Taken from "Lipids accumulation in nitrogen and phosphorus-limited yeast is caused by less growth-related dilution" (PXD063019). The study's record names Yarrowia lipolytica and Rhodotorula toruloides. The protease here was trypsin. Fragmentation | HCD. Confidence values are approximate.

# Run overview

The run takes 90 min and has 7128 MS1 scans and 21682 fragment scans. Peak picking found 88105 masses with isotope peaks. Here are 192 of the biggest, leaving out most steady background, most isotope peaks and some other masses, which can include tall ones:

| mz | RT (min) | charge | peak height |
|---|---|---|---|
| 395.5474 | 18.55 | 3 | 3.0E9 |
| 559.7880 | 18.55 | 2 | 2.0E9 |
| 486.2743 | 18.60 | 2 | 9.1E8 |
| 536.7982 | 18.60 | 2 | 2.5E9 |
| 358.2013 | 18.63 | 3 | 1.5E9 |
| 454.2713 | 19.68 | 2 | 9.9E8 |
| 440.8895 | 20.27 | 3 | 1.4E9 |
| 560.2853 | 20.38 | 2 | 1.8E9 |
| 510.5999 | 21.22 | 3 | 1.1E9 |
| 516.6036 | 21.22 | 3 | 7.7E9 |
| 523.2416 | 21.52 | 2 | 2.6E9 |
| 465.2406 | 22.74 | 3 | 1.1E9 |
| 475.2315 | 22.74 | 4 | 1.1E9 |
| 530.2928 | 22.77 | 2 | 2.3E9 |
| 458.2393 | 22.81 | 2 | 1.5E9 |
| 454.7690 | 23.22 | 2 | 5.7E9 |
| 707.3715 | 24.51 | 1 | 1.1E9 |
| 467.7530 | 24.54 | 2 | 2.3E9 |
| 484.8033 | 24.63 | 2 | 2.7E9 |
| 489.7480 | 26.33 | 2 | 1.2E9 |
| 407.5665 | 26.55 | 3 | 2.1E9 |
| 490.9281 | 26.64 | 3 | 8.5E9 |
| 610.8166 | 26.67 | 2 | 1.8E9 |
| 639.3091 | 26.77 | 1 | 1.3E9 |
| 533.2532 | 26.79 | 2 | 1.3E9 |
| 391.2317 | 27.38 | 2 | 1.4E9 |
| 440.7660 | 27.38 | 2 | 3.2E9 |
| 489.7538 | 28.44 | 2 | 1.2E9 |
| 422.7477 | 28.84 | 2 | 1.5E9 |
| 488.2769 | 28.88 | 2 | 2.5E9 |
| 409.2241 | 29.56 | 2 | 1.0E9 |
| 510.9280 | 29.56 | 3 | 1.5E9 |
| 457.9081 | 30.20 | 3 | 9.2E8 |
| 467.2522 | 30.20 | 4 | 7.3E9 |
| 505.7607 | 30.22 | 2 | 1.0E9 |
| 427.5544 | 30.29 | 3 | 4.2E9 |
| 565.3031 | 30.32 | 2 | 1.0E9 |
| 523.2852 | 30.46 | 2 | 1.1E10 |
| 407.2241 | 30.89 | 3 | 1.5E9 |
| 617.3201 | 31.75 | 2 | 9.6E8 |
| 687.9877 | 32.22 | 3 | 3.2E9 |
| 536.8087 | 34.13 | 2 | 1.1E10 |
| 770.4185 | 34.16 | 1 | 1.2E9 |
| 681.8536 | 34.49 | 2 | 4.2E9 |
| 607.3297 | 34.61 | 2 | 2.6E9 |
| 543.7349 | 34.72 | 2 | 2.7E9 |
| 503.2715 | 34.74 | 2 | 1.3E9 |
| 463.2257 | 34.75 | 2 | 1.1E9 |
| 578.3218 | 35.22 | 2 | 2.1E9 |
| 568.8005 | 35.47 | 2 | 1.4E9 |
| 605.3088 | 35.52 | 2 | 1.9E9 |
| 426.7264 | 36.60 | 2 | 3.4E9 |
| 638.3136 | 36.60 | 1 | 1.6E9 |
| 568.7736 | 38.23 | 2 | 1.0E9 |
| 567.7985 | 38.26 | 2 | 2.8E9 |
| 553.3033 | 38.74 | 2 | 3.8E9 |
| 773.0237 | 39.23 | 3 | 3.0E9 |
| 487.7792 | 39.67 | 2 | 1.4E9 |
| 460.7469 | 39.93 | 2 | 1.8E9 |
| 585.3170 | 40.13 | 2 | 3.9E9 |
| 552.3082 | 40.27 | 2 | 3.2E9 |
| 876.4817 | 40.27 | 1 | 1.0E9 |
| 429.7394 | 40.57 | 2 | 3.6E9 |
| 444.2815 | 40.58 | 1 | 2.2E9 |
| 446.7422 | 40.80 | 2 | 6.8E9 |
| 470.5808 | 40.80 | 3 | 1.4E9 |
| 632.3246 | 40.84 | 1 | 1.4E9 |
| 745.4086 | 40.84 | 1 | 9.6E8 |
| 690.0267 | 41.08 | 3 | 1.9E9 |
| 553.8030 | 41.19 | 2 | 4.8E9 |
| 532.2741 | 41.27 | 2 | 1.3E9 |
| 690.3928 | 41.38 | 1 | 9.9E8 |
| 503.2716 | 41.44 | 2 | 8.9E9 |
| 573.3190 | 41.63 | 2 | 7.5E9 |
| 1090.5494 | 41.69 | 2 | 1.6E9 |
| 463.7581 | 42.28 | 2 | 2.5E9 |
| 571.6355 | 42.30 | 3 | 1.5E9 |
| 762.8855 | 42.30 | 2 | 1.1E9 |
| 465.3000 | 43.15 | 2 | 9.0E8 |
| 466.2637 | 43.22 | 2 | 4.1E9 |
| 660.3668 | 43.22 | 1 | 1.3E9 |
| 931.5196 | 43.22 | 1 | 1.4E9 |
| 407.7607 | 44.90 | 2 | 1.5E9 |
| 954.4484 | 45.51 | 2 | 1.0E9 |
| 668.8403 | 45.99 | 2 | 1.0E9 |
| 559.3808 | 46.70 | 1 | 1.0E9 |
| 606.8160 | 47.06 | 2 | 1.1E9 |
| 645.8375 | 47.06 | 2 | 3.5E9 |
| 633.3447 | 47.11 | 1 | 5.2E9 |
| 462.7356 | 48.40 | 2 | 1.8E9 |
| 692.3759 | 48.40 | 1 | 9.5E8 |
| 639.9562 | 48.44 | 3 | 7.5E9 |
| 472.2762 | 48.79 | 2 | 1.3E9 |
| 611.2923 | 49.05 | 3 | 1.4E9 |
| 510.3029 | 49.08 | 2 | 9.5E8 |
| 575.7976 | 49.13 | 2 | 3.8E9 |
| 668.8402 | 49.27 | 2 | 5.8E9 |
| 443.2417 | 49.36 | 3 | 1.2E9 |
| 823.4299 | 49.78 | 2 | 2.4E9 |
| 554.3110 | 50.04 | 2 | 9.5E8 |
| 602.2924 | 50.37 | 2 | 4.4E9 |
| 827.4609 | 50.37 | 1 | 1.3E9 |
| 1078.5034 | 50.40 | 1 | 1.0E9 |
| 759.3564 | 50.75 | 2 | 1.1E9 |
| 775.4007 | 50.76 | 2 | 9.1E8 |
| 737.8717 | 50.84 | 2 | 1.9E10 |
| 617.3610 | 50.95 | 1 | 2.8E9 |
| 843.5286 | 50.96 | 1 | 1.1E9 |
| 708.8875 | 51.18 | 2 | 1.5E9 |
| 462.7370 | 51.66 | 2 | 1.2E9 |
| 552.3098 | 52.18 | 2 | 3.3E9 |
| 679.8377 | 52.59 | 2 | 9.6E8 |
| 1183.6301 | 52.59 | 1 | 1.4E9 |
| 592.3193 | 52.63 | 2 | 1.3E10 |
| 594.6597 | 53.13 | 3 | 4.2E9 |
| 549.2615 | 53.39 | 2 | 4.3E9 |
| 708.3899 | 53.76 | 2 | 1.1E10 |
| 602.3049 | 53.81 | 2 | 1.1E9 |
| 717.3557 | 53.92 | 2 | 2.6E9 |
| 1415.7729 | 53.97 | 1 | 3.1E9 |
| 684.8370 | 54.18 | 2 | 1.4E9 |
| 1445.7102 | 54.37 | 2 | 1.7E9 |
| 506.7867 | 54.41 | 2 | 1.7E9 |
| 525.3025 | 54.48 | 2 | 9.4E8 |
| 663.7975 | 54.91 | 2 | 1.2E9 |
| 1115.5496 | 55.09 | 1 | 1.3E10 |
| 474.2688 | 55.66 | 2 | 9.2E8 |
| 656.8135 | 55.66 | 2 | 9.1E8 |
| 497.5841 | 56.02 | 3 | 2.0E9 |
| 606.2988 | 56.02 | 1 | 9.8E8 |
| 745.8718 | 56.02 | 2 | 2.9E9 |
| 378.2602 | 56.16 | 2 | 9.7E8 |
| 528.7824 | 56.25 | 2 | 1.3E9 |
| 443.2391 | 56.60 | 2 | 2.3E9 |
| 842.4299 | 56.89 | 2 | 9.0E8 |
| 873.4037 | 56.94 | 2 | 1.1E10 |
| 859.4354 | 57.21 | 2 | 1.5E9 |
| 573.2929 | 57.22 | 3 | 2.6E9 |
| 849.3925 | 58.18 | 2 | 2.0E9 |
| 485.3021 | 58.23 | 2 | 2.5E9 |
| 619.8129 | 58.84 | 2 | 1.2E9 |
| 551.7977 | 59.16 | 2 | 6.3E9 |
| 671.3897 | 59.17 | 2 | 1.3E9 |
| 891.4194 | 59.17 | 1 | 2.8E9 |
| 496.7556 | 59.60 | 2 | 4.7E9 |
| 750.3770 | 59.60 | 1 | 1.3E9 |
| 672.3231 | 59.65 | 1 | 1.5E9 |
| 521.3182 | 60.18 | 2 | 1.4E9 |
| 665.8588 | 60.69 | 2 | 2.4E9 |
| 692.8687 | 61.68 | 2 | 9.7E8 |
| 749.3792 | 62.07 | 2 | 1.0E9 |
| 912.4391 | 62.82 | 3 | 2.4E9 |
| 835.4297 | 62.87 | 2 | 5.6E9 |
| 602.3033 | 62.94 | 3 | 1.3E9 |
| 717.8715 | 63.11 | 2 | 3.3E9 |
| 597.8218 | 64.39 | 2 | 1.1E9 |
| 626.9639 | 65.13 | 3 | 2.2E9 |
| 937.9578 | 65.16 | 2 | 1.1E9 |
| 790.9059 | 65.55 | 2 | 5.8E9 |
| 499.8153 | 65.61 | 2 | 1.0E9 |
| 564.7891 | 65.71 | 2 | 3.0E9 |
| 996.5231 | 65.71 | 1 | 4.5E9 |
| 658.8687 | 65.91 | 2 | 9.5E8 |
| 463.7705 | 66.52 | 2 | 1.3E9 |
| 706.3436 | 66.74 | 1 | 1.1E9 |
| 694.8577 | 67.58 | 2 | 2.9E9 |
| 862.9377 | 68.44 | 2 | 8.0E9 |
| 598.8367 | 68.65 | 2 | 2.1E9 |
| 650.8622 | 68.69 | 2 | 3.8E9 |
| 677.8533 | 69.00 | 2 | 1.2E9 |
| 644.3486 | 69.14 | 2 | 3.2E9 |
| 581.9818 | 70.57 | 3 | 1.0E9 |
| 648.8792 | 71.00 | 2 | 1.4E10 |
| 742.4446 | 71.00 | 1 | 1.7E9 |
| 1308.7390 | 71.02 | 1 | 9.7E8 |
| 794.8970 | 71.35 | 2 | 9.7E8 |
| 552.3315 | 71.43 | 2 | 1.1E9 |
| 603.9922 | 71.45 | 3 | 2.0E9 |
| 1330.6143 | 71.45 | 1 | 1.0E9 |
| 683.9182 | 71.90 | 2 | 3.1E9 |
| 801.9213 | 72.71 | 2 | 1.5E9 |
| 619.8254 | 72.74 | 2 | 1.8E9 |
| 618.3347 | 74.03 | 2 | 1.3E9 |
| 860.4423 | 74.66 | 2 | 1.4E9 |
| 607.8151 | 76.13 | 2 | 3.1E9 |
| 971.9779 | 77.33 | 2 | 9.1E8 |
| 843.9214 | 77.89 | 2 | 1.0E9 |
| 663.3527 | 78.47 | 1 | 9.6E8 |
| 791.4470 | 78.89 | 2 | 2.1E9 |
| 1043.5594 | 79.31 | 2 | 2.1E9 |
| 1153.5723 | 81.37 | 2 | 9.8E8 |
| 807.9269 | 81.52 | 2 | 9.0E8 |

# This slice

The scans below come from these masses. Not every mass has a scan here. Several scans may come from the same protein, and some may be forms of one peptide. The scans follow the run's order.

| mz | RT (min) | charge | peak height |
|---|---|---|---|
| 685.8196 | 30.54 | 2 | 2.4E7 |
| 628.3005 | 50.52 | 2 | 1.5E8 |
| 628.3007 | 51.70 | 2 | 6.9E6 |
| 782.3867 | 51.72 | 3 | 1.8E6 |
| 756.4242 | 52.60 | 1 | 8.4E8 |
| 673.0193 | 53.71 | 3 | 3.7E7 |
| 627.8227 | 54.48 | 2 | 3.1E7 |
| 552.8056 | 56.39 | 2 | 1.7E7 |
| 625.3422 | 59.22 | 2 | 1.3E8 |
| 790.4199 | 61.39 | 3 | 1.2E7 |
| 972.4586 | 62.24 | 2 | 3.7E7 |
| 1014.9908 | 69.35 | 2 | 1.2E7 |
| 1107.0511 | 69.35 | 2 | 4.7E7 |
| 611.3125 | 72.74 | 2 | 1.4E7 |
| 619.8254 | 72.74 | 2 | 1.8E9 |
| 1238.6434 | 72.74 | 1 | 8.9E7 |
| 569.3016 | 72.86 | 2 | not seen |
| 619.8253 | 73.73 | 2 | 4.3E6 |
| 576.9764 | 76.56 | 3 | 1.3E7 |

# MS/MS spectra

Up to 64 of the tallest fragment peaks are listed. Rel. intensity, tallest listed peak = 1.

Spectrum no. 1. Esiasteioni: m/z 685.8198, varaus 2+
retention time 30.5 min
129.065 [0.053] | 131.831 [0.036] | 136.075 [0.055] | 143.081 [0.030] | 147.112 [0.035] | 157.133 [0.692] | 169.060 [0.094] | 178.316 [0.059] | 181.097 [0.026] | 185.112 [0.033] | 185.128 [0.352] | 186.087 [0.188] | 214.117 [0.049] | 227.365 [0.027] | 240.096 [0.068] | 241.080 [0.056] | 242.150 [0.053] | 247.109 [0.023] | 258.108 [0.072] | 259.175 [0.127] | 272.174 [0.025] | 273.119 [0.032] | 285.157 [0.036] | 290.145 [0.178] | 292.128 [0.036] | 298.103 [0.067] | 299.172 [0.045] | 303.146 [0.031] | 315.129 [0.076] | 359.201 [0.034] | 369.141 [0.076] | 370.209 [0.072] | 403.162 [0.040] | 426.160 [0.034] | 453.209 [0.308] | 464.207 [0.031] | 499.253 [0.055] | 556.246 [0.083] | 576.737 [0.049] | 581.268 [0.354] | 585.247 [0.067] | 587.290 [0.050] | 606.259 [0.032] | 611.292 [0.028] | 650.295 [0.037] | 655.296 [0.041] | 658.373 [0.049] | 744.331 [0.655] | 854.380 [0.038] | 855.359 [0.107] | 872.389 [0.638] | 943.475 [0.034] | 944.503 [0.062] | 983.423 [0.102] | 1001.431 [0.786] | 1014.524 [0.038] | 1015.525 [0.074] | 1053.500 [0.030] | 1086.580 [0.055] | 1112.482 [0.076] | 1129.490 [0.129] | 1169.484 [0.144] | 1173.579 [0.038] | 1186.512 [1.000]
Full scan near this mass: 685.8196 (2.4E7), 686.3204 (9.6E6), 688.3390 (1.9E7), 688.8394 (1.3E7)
Peak assignments: 290.145 y2 +RD | 453.209 y3 +Y | 581.268 y4 +Q | 744.331 y5 +Y | 872.389 y6 +Q | 1001.431 y7 +E | 1129.490 y8 +Q | 1186.512 y9 +G | 650.295 y10(2+) +L | 185.128 b2 +AL | 242.150 b3 +G | 370.209 b4 +Q | 499.253 b5 +E | 273.119 y2-NH3 | 854.380 y6-H2O | 855.359 y6-NH3 | 983.423 y7-H2O | 556.246 y8-H2O(2+) | 1169.484 y9-NH3 | 585.247 y9-NH3(2+) | 157.133 a2 | 186.087 GQ internal | 240.096 QE-H2O internal | 258.108 QE internal | 292.128 QY internal | 299.172 LGQ internal | 315.129 GQE internal | 611.292 YQYR internal | 136.075 immonium Y
Best match: ALGQEQYQYRD, low; alternatively AIGQEQYQYRD, low
The sequence fits with Ile and with Leu.
Protein: Eukaryotic translation initiation factor 3 subunit E (FGENESH: predicted gene_5.312, A0A0K3CI66)

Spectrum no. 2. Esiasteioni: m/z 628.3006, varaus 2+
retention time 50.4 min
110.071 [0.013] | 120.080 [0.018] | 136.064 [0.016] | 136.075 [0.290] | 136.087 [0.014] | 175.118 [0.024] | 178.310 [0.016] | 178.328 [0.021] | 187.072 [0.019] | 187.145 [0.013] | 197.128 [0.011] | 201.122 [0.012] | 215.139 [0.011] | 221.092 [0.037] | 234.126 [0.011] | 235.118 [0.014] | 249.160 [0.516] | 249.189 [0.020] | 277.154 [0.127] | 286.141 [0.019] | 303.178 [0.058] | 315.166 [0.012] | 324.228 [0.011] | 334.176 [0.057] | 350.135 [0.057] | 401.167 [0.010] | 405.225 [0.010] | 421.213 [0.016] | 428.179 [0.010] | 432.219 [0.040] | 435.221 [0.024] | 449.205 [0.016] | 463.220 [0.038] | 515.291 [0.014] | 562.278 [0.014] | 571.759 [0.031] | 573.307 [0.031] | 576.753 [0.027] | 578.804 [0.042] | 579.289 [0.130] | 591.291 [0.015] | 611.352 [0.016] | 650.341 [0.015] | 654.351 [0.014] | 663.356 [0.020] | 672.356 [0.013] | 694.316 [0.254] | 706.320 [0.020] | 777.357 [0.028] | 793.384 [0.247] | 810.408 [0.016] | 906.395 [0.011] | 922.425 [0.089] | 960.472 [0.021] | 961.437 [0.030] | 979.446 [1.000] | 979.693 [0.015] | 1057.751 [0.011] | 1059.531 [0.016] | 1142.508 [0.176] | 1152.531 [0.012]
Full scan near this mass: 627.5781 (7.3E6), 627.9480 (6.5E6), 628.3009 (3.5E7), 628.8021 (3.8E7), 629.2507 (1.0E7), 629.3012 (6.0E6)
Peak assignments: 175.118 y1 +R | 303.178 y3 +GA | 432.219 y4 +E | 579.289 y5 +F | 694.316 y6 +D | 793.384 y7 +V | 922.425 y8 +E | 979.446 y9 +G | 1142.508 y10 +Y | 571.759 y10(2+) | 277.154 b2 +LY | 334.176 b3 +G | 463.220 b4 +E | 961.437 y9-H2O | 249.160 a2 | 435.221 a4 | 187.072 GE internal | 221.092 YG internal | 286.141 GEV internal | 350.135 YGE internal | 401.167 GEVD internal | 449.205 YGEV internal | 120.080 immonium F | 136.075 immonium Y
Best match: LYGEVDFEGAR, very high
Protein: Eukaryotic translation initiation factor 3 subunit E (FGENESH: predicted gene_5.312, A0A0K3CI66)

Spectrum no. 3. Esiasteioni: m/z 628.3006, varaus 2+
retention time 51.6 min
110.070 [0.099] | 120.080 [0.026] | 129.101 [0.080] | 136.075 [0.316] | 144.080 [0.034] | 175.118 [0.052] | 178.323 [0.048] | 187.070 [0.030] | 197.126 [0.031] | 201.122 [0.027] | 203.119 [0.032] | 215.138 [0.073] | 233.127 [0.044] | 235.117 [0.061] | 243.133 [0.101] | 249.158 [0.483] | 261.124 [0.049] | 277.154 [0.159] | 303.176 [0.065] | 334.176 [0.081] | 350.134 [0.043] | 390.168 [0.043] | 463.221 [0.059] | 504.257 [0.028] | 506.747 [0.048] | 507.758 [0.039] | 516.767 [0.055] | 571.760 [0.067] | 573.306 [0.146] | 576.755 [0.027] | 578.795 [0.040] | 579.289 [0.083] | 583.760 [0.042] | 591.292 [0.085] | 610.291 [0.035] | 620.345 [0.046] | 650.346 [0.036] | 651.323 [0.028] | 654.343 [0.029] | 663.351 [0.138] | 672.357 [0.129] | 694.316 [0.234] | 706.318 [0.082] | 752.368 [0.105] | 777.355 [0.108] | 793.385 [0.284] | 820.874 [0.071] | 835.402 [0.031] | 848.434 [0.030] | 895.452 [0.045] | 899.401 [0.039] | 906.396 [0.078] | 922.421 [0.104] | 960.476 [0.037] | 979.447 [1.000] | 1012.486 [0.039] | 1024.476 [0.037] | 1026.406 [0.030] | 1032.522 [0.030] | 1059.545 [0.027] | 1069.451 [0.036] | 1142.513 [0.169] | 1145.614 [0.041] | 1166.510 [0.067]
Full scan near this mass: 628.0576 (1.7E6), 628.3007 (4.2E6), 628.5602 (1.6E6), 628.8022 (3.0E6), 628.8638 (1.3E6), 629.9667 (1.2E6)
The same precursor as scan 2. The peaks in common include that scan's y3, y5, y6, y7, y8, y9, y10 and y10(2+).
Peak assignments: 175.118 y1 +R | 303.176 y3 +GA | 579.289 y5 +FE | 694.316 y6 +D | 793.385 y7 +V | 922.421 y8 +E | 979.447 y9 +G | 1142.513 y10 +Y | 571.760 y10(2+) | 277.154 b2 +LY | 334.176 b3 +G | 463.221 b4 +E | 249.158 a2 | 187.070 GE internal | 350.134 YGE internal | 120.080 immonium F | 136.075 immonium Y
Best match: LYGEVDFEGAR, very high
Protein: Eukaryotic translation initiation factor 3 subunit E (FGENESH: predicted gene_5.312, A0A0K3CI66)
Another precursor seems to contribute: HPTARPGVSEIPTPYEADGEVMR [z=4] - 235.117 b2 | 591.292 y5 | 706.318 y6 | 777.355 y7 | 906.396 y8 | 1032.522 b10 | 1145.614 b11 | 1166.510 y10

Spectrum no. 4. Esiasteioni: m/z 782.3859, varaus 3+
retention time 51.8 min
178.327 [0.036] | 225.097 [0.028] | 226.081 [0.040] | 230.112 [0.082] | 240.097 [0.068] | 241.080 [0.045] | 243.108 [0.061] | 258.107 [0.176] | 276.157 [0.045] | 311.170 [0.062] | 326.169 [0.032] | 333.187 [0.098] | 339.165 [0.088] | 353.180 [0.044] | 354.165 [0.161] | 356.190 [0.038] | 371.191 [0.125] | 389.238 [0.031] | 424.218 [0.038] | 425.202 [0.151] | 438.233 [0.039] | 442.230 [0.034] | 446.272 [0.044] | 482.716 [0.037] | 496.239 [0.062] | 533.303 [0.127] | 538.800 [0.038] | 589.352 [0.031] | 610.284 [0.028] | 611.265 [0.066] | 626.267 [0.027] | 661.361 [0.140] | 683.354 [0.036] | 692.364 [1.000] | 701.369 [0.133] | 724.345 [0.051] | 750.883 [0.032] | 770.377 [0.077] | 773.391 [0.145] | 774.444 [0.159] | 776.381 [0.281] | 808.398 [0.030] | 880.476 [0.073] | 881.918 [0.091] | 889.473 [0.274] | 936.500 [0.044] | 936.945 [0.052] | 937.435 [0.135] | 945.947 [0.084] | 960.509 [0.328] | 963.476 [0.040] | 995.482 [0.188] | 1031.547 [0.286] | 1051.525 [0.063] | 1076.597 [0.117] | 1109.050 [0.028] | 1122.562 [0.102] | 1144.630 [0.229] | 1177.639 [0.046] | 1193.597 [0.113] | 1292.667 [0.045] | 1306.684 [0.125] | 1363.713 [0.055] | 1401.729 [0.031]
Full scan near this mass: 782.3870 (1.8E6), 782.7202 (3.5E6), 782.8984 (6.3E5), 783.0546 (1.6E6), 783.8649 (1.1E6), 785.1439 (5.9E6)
Peak assignments: 276.157 y2 +EK | 389.238 y3 +I | 589.352 y5 +TV | 880.476 y7 +YQ | 1076.597 y9 +PV | 538.800 y9(2+) | 1177.639 y10 +T | 1292.667 y11 +D | 1363.713 y12 +A | 750.883 y13(2+) +H | 808.398 y14(2+) +N(deam) | 881.918 y15(2+) +M(ox) | 945.947 y16(2+) +Q | 995.482 y17(2+) +V | 1109.050 y19(2+) +NI | 243.108 b2 +QN | 356.190 b3 +I | 936.945 y16-H2O(2+) | 937.435 y16-NH3(2+) | 963.476 y17-CH4SO(2+) | 225.097 b2-H2O | 226.081 b2-NH3 | 339.165 b3-NH3 | 438.233 b4-NH3 | 482.716 b8-H2O(2+) | 626.267 b11-H2O(2+) | 776.381 precursor-H2O(3+)
Best match: QNIVQM(ox)N(deam)HADTPVYQTVIEK, very high
Protein: Eukaryotic translation initiation factor 3 subunit E (FGENESH: predicted gene_5.312, A0A0K3CI66)

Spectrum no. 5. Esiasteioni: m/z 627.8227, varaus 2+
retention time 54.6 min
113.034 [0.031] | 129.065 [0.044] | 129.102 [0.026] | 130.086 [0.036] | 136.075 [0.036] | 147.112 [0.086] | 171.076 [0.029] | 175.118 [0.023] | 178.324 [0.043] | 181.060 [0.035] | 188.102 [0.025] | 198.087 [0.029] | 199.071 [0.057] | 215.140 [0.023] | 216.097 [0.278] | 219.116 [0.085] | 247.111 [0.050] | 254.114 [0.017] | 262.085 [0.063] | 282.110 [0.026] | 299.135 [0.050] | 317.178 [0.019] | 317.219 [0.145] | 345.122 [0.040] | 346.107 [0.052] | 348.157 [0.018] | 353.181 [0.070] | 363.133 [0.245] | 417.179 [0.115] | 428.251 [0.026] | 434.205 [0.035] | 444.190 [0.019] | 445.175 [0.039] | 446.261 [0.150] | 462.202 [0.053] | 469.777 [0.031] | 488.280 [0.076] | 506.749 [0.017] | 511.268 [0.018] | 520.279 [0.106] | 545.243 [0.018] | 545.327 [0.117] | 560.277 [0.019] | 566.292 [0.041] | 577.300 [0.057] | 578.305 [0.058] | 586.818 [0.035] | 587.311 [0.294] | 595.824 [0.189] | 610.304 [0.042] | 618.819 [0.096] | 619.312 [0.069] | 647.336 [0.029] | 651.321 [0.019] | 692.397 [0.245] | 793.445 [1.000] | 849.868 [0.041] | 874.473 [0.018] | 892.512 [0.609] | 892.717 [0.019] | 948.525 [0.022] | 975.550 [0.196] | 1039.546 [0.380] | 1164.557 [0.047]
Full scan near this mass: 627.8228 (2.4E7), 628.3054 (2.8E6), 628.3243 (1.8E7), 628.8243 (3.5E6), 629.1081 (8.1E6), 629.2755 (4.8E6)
Peak assignments: 147.112 y1 +K | 317.219 y3 +GL | 446.261 y4 +E | 545.327 y5 +V | 692.397 y6 +F | 793.445 y7 +T | 892.512 y8 +V | 1039.546 y9 +M(ox) | 520.279 y9(2+) | 577.300 y10(2+) +N | 216.097 b2 +TN | 363.133 b3 +M(ox) | 462.202 b4 +V | 129.102 y1-H2O | 130.086 y1-NH3 | 428.251 y4-H2O | 975.550 y9-CH4SO | 488.280 y9-CH4SO(2+) | 511.268 y9-H2O(2+) | 198.087 b2-H2O | 199.071 b2-NH3 | 299.135 b3-CH4SO | 345.122 b3-H2O | 346.107 b3-NH3 | 444.190 b4-H2O | 445.175 b4-NH3 | 545.243 b5-H2O | 188.102 a2 | 434.205 a4 | 595.824 precursor-CH4SO(2+) | 618.819 precursor-H2O(2+) | 619.312 precursor-NH3(2+) | 219.116 M(ox)V-CO internal | 247.111 M(ox)V internal | 262.085 NM(ox) internal | 348.157 M(ox)VT internal
Best match: TNM(ox)VTFVEGLK, very high
Protein: Eukaryotic translation initiation factor 3 subunit E (FGENESH: predicted gene_5.312, A0A0K3CI66)

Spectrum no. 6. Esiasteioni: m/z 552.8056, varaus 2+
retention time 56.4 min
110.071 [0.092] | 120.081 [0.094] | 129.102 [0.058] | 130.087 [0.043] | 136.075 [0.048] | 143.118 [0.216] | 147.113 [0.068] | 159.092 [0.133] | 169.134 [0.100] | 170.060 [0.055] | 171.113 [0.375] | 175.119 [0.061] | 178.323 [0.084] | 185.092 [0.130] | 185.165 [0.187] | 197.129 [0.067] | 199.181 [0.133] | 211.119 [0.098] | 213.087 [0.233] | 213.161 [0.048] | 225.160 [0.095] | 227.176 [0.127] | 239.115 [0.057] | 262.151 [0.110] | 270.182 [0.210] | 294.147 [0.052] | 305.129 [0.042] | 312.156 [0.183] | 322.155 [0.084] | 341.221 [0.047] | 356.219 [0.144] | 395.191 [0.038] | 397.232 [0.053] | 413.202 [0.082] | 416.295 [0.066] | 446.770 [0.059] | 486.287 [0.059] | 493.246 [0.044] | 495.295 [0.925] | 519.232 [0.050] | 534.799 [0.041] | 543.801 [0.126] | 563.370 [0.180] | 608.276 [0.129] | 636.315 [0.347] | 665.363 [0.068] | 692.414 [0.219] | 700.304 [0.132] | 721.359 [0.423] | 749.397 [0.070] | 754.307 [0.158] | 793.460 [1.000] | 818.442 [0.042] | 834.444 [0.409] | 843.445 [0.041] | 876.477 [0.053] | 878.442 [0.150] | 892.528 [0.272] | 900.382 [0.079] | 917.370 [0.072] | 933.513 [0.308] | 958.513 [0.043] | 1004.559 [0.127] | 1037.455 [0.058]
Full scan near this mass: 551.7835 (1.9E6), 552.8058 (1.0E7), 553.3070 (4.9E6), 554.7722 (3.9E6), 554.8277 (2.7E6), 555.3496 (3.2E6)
Peak assignments: 147.113 y1 +K | 416.295 y3 +LR | 563.370 y4 +F | 692.414 y5 +E | 793.460 y6 +T | 397.232 y6(2+) | 892.528 y7 +V | 446.770 y7(2+) | 495.295 y8(2+) +P | 213.087 b2 +DP | 312.156 b3 +V | 413.202 b4 +T | 958.513 b8 | 129.102 y1-H2O | 130.087 y1-NH3 | 486.287 y8-H2O(2+) | 294.147 b3-H2O | 395.191 b4-H2O | 185.092 a2 | 543.801 precursor-H2O(2+) | 169.134 PV-CO internal | 197.129 PV internal | 120.081 immonium F
Best match: DPVTEFLRK, very high
Protein: Eukaryotic translation initiation factor 3 subunit E (FGENESH: predicted gene_5.312, A0A0K3CI66)

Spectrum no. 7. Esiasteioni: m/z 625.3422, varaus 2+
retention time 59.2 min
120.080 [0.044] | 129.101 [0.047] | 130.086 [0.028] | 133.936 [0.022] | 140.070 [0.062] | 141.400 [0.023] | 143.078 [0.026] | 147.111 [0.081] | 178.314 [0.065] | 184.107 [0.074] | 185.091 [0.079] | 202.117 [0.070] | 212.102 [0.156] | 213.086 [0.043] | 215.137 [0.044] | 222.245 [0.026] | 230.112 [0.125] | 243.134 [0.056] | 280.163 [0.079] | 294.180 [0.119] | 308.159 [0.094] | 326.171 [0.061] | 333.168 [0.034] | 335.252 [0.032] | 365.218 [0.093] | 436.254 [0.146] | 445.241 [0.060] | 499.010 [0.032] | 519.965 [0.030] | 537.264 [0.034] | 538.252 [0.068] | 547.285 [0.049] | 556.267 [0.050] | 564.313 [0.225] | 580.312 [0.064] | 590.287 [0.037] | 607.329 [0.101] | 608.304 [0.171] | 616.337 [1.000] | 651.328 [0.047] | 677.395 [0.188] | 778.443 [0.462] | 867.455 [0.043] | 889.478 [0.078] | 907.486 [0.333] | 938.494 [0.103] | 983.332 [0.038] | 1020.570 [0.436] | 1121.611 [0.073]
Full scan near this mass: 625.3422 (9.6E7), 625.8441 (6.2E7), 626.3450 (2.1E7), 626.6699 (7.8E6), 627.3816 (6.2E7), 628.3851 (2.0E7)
Peak assignments: 147.111 y1 +K | 294.180 y2 +F | 365.218 y3 +A | 436.254 y4 +A | 564.313 y5 +Q | 677.395 y6 +I | 778.443 y7 +T | 907.486 y8 +E | 1020.570 y9 +L | 1121.611 y10 +T | 230.112 b2 +QT | 129.101 y1-H2O | 130.086 y1-NH3 | 547.285 y5-NH3 | 889.478 y8-H2O | 445.241 y8-H2O(2+) | 212.102 b2-H2O | 213.086 b2-NH3 | 326.171 b3-NH3 | 867.455 b8-H2O | 938.494 b9-H2O | 202.117 a2 | 616.337 precursor-H2O(2+) | 215.137 TL internal | 243.134 LE internal | 120.080 immonium F
Best match: QTLETIQAAFK, very high
Protein: Eukaryotic translation initiation factor 3 subunit E (FGENESH: predicted gene_5.312, A0A0K3CI66)

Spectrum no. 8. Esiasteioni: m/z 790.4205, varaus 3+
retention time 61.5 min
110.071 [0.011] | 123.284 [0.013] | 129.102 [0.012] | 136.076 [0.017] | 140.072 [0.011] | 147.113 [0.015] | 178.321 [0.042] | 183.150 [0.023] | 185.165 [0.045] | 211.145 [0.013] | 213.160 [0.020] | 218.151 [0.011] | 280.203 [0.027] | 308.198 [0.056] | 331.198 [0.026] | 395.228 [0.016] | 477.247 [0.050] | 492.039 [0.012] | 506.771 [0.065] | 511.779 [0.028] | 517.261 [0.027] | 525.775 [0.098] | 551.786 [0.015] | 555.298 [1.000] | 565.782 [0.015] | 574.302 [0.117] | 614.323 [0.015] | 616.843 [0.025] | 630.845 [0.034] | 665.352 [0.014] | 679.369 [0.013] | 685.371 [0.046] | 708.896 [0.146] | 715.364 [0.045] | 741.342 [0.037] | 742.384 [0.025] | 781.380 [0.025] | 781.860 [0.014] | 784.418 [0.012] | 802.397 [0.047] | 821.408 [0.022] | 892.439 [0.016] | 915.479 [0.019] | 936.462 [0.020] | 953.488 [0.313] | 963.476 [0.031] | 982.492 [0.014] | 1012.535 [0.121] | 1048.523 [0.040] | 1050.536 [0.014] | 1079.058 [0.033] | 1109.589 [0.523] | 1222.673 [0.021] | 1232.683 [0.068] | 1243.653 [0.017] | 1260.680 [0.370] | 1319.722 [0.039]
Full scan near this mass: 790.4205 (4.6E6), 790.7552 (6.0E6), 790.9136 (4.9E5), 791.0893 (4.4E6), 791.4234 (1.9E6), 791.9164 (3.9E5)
Peak assignments: 147.113 y1 +K | 218.151 y2 +A | 715.364 y7 | 802.397 y8 +S | 915.479 y9 +L | 1012.535 y10 +P | 506.771 y10(2+) | 1109.589 y11 +P | 555.298 y11(2+) | 1222.673 y12 +I | 1319.722 y13 +P | 708.896 y14(2+) +P | 665.352 y20(3+) | 1079.058 y21(2+) +Y | 213.160 b2 +LV | 685.371 b6 | 742.384 b7 +G | 953.488 b9 +PN | 477.247 b9(2+) | 1050.536 b10 +P | 525.775 b10(2+) | 574.302 b11(2+) +P | 1260.680 b12 +I | 630.845 b12(2+) | 679.369 b13(2+) +P | 129.102 y1-H2O | 936.462 b9-NH3 | 517.261 b10-NH3(2+) | 565.782 b11-NH3(2+) | 1243.653 b12-NH3 | 185.165 a2 | 1232.683 a12 | 784.418 precursor-H2O(3+) | 183.150 PI-CO internal | 211.145 PI internal | 308.198 PPI internal | 395.228 PPLS internal | 110.071 immonium H | 136.076 immonium Y
Best match: LVYTHAGPNPPIPPLSPEAEAAK, very high
Protein: BY PROTMAP: gi|472584032|gb|EMS21648.1| thioredoxin h [Rhodosporidium toruloides NP11] gi|647400327|emb|CDR45709.1| RHTO0S11e03532g1_1 [Rhodosporidium toruloides] (FGENESH: predicted gene_3.133, A0A0K3CF59)

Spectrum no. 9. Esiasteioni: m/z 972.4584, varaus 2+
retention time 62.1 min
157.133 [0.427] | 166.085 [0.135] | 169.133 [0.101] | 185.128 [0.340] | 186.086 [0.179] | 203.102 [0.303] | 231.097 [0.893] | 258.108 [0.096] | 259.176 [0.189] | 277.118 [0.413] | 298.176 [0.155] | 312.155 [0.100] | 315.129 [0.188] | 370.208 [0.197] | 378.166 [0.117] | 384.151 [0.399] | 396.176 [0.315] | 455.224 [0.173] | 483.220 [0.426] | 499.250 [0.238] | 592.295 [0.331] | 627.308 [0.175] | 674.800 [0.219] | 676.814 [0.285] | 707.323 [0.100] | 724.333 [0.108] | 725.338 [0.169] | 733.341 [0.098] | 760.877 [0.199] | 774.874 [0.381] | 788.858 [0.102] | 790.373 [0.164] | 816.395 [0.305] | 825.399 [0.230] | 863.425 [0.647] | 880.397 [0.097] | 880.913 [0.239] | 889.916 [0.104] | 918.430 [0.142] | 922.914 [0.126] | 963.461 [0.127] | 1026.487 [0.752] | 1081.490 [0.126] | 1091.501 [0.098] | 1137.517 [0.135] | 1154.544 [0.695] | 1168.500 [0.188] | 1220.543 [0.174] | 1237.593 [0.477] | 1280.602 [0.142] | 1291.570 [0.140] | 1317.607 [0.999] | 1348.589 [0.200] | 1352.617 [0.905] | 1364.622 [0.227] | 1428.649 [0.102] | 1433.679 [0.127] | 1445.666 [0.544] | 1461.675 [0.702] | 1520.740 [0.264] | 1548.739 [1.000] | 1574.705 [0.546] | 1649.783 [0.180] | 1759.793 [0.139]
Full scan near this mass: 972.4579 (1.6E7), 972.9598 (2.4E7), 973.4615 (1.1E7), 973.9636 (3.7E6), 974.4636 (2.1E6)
Peak assignments: 166.085 y1 +F | 396.176 y3 +TE | 592.295 y5 +PV | 707.323 y6 +D | 863.425 y7 +R | 1026.487 y8 +Y | 1154.544 y9 +Q | 1317.607 y10 +Y | 1445.666 y11 +Q | 1574.705 y12 +E | 1759.793 y14 +GQ | 880.397 y14(2+) | 185.128 b2 +AL | 370.208 b4 +GQ | 499.250 b5 +E | 627.308 b6 +Q | 790.373 b7 +Y | 918.430 b8 +Q | 1081.490 b9 +Y | 1237.593 b10 +R | 1352.617 b11 +D | 676.814 b11(2+) | 725.338 b12(2+) +P | 1548.739 b13 +V | 774.874 b13(2+) | 1649.783 b14 +T | 825.399 b14(2+) | 889.916 b15(2+) +E | 277.118 y2-H2O | 378.166 y3-H2O | 1137.517 y9-NH3 | 1428.649 y11-NH3 | 816.395 b14-H2O(2+) | 880.913 b15-H2O(2+) | 157.133 a2 | 1520.740 a13 | 963.461 precursor-H2O(2+) | 186.086 GQ internal | 203.102 TE-CO internal | 231.097 TE internal | 258.108 QE internal | 298.176 PVT internal | 312.155 DPV internal | 315.129 GQE internal
Best match: ALGQEQYQYRDPVTEF, low; alternatively AIGQEQYQYRDPVTEF, low
The sequence fits with Ile and with Leu.
Protein: Eukaryotic translation initiation factor 3 subunit E (FGENESH: predicted gene_5.312, A0A0K3CI66)

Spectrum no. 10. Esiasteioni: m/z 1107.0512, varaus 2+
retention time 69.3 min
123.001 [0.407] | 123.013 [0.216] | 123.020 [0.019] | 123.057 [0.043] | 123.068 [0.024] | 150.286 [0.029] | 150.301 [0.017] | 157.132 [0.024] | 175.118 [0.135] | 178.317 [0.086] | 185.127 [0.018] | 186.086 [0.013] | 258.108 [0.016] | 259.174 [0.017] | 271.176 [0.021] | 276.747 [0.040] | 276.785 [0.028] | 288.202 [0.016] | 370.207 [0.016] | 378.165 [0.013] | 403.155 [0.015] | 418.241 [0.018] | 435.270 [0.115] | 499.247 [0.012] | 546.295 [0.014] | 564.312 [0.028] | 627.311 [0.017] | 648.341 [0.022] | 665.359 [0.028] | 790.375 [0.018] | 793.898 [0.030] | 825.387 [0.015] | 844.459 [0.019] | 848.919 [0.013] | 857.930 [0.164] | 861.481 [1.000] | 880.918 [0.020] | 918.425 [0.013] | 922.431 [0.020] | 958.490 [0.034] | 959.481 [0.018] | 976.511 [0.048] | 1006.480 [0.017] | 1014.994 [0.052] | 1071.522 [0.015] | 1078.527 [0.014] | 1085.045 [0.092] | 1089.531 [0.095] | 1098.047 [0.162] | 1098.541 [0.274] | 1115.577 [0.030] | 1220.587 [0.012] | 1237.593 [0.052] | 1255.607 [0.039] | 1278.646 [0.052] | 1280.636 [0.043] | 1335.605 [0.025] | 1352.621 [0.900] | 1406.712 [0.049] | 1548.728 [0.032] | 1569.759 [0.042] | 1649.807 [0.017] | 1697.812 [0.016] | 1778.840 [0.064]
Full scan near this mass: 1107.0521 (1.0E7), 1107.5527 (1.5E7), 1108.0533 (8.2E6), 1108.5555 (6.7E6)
Peak assignments: 175.118 y1 +R | 288.202 y2 +L | 435.270 y3 +F | 564.312 y4 +E | 665.359 y5 +T | 861.481 y7 +PV | 976.511 y8 +D | 648.341 y10(2+) +YR | 793.898 y12(2+) +YQ | 857.930 y13(2+) +Q | 1014.994 y16(2+) +GQE | 1071.522 y17(2+) +L | 185.127 b2 +AL | 370.207 b4 +GQ | 499.247 b5 +E | 627.311 b6 +Q | 790.375 b7 +Y | 918.425 b8 +Q | 1237.593 b10 +YR | 1352.621 b11 +D | 1548.728 b13 +PV | 1649.807 b14 +T | 825.387 b14(2+) | 1778.840 b15 +E | 271.176 y2-NH3 | 418.241 y3-NH3 | 546.295 y4-H2O | 844.459 y7-NH3 | 958.490 y8-H2O | 959.481 y8-NH3 | 1115.577 y9-NH3 | 1278.646 y10-NH3 | 1406.712 y11-NH3 | 1569.759 y12-NH3 | 1697.812 y13-NH3 | 848.919 y13-H2O(2+) | 1006.480 y16-NH3(2+) | 1220.587 b10-NH3 | 1335.605 b11-NH3 | 880.918 b15-H2O(2+) | 157.132 a2 | 1098.047 precursor-H2O(2+) | 1098.541 precursor-NH3(2+) | 186.086 GQ internal | 258.108 QE internal | 378.165 TEF internal
Best match: ALGQEQYQYRDPVTEFLR, low; alternatively AIGQEQYQYRDPVTEFLR, low
The sequence fits with Ile and with Leu.
Protein: Eukaryotic translation initiation factor 3 subunit E (FGENESH: predicted gene_5.312, A0A0K3CI66)

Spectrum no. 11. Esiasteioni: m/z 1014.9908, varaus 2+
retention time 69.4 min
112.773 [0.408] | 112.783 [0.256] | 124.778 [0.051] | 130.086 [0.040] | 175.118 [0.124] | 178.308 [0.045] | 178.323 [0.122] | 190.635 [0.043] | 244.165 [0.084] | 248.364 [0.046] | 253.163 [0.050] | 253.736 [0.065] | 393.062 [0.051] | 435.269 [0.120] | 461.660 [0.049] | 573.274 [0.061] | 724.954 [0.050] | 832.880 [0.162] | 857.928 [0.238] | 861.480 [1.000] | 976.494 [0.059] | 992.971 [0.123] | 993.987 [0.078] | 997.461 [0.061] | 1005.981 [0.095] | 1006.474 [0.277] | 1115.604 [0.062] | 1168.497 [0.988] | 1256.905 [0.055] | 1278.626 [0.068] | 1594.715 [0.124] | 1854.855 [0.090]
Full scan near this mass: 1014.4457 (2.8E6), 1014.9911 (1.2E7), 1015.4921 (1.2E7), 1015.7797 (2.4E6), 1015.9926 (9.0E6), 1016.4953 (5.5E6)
Peak assignments: 175.118 y1 +R | 435.269 y3 +FL | 861.480 y7 | 857.928 y13(2+) | 1168.497 b9 | 1594.715 b13 | 1854.855 b15 +FL | 1005.981 precursor-H2O(2+) | 1006.474 precursor-NH3(2+)
Best match: GQEQYQYRDPVTEFLR, high
Protein: Eukaryotic translation initiation factor 3 subunit E (FGENESH: predicted gene_5.312, A0A0K3CI66)

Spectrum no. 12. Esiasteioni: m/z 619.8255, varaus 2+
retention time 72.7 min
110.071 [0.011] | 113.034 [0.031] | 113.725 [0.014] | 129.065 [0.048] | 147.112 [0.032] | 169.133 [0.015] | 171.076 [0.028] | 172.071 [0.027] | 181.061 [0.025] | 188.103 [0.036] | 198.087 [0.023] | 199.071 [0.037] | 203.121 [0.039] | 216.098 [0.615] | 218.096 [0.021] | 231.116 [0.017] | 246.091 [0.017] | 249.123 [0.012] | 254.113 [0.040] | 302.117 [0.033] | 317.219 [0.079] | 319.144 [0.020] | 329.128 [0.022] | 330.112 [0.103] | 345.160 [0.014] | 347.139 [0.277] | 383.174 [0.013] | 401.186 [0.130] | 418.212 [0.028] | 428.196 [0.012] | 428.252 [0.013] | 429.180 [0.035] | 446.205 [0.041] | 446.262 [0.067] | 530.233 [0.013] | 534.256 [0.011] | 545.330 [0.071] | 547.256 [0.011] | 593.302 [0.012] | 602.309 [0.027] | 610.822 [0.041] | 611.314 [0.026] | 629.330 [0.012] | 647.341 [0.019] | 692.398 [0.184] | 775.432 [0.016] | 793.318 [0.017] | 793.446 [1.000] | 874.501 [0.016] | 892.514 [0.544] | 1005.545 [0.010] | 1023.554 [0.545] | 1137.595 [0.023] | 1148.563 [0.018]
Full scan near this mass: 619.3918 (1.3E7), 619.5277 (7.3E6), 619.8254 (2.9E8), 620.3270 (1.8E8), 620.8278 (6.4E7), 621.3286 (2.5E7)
Compared with scan 5, this peptide measures about 15.99 Da lighter. Shared peaks include that scan's b2, y1, y3, y4, y5, y6, y7 and y8. Moved by the same mass: scan 5's b3 to 347.139, b4 to 446.205, y9 to 1023.554.
Peak assignments: 147.112 y1 +K | 317.219 y3 +GL | 446.262 y4 +E | 545.330 y5 +V | 692.398 y6 +F | 793.446 y7 +T | 892.514 y8 +V | 1023.554 y9 +M | 1137.595 y10 +N | 216.098 b2 +TN | 347.139 b3 +M | 446.205 b4 +V | 547.256 b5 +T | 428.252 y4-H2O | 775.432 y7-H2O | 874.501 y8-H2O | 1005.545 y9-H2O | 198.087 b2-H2O | 199.071 b2-NH3 | 329.128 b3-H2O | 330.112 b3-NH3 | 428.196 b4-H2O | 429.180 b4-NH3 | 530.233 b5-NH3 | 188.103 a2 | 319.144 a3 | 418.212 a4 | 610.822 precursor-H2O(2+) | 611.314 precursor-NH3(2+) | 203.121 MV-CO internal | 218.096 NM-CO internal | 231.116 MV internal | 246.091 NM internal | 249.123 TF internal | 345.160 NMV internal
Best match: TNMVTFVEGLK, very high
Protein: Eukaryotic translation initiation factor 3 subunit E (FGENESH: predicted gene_5.312, A0A0K3CI66)

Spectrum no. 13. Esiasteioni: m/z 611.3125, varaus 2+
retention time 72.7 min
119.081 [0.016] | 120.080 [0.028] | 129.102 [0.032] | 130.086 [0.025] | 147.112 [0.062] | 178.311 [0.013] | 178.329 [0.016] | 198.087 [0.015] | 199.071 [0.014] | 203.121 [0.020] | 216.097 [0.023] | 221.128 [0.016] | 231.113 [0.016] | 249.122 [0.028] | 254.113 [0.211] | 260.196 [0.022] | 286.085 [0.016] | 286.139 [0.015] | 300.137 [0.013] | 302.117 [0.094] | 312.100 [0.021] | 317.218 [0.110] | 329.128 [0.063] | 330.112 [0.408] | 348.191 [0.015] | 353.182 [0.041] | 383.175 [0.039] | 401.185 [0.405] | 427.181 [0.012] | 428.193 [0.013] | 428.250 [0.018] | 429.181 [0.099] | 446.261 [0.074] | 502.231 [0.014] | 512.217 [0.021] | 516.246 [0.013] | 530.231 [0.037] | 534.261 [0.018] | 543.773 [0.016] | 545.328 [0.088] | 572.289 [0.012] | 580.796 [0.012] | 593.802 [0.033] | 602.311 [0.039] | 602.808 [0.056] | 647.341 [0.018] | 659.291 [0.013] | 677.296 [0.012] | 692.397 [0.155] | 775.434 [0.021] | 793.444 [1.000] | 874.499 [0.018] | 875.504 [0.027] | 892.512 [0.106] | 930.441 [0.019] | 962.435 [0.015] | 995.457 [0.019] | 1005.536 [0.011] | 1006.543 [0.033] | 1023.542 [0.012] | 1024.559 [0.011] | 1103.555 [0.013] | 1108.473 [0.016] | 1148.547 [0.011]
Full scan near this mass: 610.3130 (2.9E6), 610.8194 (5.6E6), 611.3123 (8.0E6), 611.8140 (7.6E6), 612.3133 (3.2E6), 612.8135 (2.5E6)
Peak assignments: none made
Best match: not identified

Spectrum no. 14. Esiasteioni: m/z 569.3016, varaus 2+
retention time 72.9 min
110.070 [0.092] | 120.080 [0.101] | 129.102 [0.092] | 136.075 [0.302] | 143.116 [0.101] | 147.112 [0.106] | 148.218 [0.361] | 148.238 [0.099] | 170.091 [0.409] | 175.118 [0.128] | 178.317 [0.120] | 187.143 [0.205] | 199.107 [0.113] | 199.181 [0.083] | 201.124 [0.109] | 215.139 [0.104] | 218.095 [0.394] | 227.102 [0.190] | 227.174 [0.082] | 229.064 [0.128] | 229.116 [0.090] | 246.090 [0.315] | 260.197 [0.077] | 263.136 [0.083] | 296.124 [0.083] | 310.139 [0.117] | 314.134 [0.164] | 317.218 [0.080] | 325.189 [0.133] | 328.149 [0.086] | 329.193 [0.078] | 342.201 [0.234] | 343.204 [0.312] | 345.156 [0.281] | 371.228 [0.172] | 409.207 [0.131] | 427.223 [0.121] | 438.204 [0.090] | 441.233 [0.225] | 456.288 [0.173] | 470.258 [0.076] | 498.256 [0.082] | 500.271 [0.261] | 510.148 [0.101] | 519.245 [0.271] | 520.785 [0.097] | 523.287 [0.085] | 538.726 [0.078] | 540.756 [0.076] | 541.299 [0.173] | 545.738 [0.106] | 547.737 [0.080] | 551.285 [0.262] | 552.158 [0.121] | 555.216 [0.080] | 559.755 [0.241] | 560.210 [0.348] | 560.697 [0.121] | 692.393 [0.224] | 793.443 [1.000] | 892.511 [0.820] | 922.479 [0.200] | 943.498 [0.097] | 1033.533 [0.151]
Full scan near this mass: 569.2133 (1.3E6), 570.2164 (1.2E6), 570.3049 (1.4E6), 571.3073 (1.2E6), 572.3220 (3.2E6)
Relative to scan 12, the neutral mass is about 101.05 Da lighter. Shared peaks include that scan's y1, y3, y6, y7 and y8. Shifted by that mass: that scan's b3 to 246.090 (b2 here), b4 to 345.156 (b3 here).
Peak assignments: 147.112 y1 +K | 260.197 y2 +L | 317.218 y3 +G | 692.393 y6 +FVE | 793.443 y7 +T | 892.511 y8 +V | 246.090 b2 +NM | 345.156 b3 +V | 129.102 y1-H2O | 229.064 b2-NH3 | 218.095 a2 | 120.080 immonium F
Best match: NMVTFVEGLK, very high
Protein: Eukaryotic translation initiation factor 3 subunit E (FGENESH: predicted gene_5.312, A0A0K3CI66)

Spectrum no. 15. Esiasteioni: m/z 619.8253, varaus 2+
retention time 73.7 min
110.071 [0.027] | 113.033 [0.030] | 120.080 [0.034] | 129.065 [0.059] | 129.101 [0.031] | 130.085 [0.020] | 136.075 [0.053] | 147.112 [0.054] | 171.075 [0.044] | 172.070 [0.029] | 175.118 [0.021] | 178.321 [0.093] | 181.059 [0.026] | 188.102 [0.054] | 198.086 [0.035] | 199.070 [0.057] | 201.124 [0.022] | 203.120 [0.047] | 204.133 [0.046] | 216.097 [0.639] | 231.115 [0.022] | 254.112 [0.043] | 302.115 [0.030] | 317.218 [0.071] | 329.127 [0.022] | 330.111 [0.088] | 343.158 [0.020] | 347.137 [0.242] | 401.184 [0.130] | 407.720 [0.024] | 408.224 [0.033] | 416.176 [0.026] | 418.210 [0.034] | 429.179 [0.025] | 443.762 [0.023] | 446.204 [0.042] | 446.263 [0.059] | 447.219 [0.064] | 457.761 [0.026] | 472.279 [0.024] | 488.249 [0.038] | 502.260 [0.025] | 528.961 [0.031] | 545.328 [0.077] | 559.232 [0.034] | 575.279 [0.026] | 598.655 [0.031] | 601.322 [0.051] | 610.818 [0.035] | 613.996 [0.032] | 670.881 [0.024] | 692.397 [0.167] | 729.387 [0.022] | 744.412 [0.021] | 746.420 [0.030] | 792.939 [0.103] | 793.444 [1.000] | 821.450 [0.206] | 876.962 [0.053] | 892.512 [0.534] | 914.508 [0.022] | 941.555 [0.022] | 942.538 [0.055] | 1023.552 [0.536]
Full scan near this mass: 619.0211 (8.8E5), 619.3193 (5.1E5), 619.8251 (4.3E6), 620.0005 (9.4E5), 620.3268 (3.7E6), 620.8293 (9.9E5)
The same precursor as scan 12. Recurring here: scan 12's y1, y3, y4, y5, y6, y7, y8 and y9.
Peak assignments: 147.112 y1 +K | 317.218 y3 +GL | 446.263 y4 +E | 545.328 y5 +V | 692.397 y6 +F | 793.444 y7 +T | 892.512 y8 +V | 1023.552 y9 +M | 216.097 b2 +TN | 347.137 b3 +M | 446.204 b4 +V | 129.101 y1-H2O | 130.085 y1-NH3 | 198.086 b2-H2O | 199.070 b2-NH3 | 329.127 b3-H2O | 330.111 b3-NH3 | 429.179 b4-NH3 | 188.102 a2 | 418.210 a4 | 610.818 precursor-H2O(2+) | 201.124 VT internal | 203.120 MV-CO internal | 231.115 MV internal | 120.080 immonium F
Best match: TNMVTFVEGLK, very high
Protein: Eukaryotic translation initiation factor 3 subunit E (FGENESH: predicted gene_5.312, A0A0K3CI66)

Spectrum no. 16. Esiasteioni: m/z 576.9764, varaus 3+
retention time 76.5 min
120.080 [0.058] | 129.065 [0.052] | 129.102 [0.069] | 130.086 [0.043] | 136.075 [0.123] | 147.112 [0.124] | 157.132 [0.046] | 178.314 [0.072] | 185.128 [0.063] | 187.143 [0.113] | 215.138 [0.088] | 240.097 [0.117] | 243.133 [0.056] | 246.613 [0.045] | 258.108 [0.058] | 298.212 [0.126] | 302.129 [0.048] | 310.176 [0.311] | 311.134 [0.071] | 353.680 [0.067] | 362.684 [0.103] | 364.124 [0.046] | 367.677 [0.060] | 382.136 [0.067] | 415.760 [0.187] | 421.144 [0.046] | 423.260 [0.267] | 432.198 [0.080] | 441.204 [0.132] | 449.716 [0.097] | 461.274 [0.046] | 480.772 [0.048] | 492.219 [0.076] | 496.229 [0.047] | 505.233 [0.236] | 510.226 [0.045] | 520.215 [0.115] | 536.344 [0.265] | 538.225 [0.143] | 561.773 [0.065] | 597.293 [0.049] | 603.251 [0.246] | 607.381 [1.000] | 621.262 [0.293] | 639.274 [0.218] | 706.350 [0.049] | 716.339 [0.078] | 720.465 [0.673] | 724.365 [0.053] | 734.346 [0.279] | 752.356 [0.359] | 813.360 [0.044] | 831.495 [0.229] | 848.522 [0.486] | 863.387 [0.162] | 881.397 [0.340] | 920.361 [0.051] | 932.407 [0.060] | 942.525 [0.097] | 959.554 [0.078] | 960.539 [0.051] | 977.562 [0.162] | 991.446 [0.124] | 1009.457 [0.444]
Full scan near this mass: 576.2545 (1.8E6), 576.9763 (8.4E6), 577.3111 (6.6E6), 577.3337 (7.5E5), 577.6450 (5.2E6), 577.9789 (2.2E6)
Peak assignments: 147.112 y1 +K | 310.176 y2 +Y | 423.260 y3 +L | 536.344 y4 +L | 607.381 y5 +A | 720.465 y6 +I | 848.522 y7 +Q | 977.562 y8 +E | 382.136 b3 +EN(deam)H | 538.225 b5 +GV | 639.274 b6 +T | 752.356 b7 +L | 881.397 b8 +E | 441.204 b8(2+) | 1009.457 b9 +Q | 505.233 b9(2+) | 561.773 b10(2+) +I | 597.293 b11(2+) +A | 129.102 y1-H2O | 130.086 y1-NH3 | 831.495 y7-NH3 | 959.554 y8-H2O | 960.539 y8-NH3 | 480.772 y8-NH3(2+) | 364.124 b3-H2O | 421.144 b4-H2O | 520.215 b5-H2O | 621.262 b6-H2O | 311.134 b6-H2O(2+) | 734.346 b7-H2O | 367.677 b7-H2O(2+) | 863.387 b8-H2O | 432.198 b8-H2O(2+) | 991.446 b9-H2O | 496.229 b9-H2O(2+) | 510.226 a5 | 724.365 a7 | 157.132 IA-CO internal | 185.128 IA internal | 187.143 TL-CO internal | 215.138 TL internal | 240.097 EQ-H2O internal | 243.133 LE internal | 258.108 EQ internal | 298.212 IAL internal | 461.274 ALLY internal | 136.075 immonium Y
Best match: EN(deam)HGVTLEQIALLYK, high
Protein: Eukaryotic translation initiation factor 3 subunit E (FGENESH: predicted gene_5.312, A0A0K3CI66)

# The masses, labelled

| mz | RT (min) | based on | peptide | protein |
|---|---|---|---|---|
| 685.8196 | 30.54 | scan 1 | ALGQEQYQYRD (I or L uncertain) | Eukaryotic translation initiation factor 3 subunit E (A0A0K3CI66) |
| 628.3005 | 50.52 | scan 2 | LYGEVDFEGAR | Eukaryotic translation initiation factor 3 subunit E (A0A0K3CI66) |
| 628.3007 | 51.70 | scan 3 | LYGEVDFEGAR | Eukaryotic translation initiation factor 3 subunit E (A0A0K3CI66) |
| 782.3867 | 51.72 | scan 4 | QNIVQM(ox)N(deam)HADTPVYQTVIEK | Eukaryotic translation initiation factor 3 subunit E (A0A0K3CI66) |
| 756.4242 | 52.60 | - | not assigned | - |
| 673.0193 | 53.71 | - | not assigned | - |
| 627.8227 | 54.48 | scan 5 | TNM(ox)VTFVEGLK | Eukaryotic translation initiation factor 3 subunit E (A0A0K3CI66) |
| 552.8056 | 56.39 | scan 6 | DPVTEFLRK | Eukaryotic translation initiation factor 3 subunit E (A0A0K3CI66) |
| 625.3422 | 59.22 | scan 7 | QTLETIQAAFK | Eukaryotic translation initiation factor 3 subunit E (A0A0K3CI66) |
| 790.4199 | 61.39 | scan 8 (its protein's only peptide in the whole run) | LVYTHAGPNPPIPPLSPEAEAAK | BY PROTMAP: gi|472584032|gb|EMS21648.1| thioredoxin h [Rhodosporidium toruloides NP11] gi|647400327|emb|CDR45709.1| RHTO0S11e03532g1_1 [Rhodosporidium toruloides] (A0A0K3CF59) (rests on one peptide) |
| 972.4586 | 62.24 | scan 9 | ALGQEQYQYRDPVTEF (I or L uncertain) | Eukaryotic translation initiation factor 3 subunit E (A0A0K3CI66) |
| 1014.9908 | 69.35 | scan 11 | GQEQYQYRDPVTEFLR | Eukaryotic translation initiation factor 3 subunit E (A0A0K3CI66) |
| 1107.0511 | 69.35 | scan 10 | ALGQEQYQYRDPVTEFLR (I or L uncertain) | Eukaryotic translation initiation factor 3 subunit E (A0A0K3CI66) |
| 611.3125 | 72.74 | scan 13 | not assigned | - |
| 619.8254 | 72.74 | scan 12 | TNMVTFVEGLK | Eukaryotic translation initiation factor 3 subunit E (A0A0K3CI66) |
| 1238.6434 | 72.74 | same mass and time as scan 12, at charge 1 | TNMVTFVEGLK | Eukaryotic translation initiation factor 3 subunit E (A0A0K3CI66) |
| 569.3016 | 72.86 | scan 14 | NMVTFVEGLK | Eukaryotic translation initiation factor 3 subunit E (A0A0K3CI66) |
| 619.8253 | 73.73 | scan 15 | TNMVTFVEGLK | Eukaryotic translation initiation factor 3 subunit E (A0A0K3CI66) |
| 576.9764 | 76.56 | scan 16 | EN(deam)HGVTLEQIALLYK | Eukaryotic translation initiation factor 3 subunit E (A0A0K3CI66) |

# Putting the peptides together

- Scans 1, 2, 3, 4, 5, 6, 7, 9, 10, 11, 12, 14, 15 and 16: 11 peptides of Eukaryotic translation initiation factor 3 subunit E (FGENESH: predicted gene_5.312, A0A0K3CI66). These scans cover residues 391-401, 847-857, 922-936, 1097-1126 and 1206-1225 of its 1306 residues.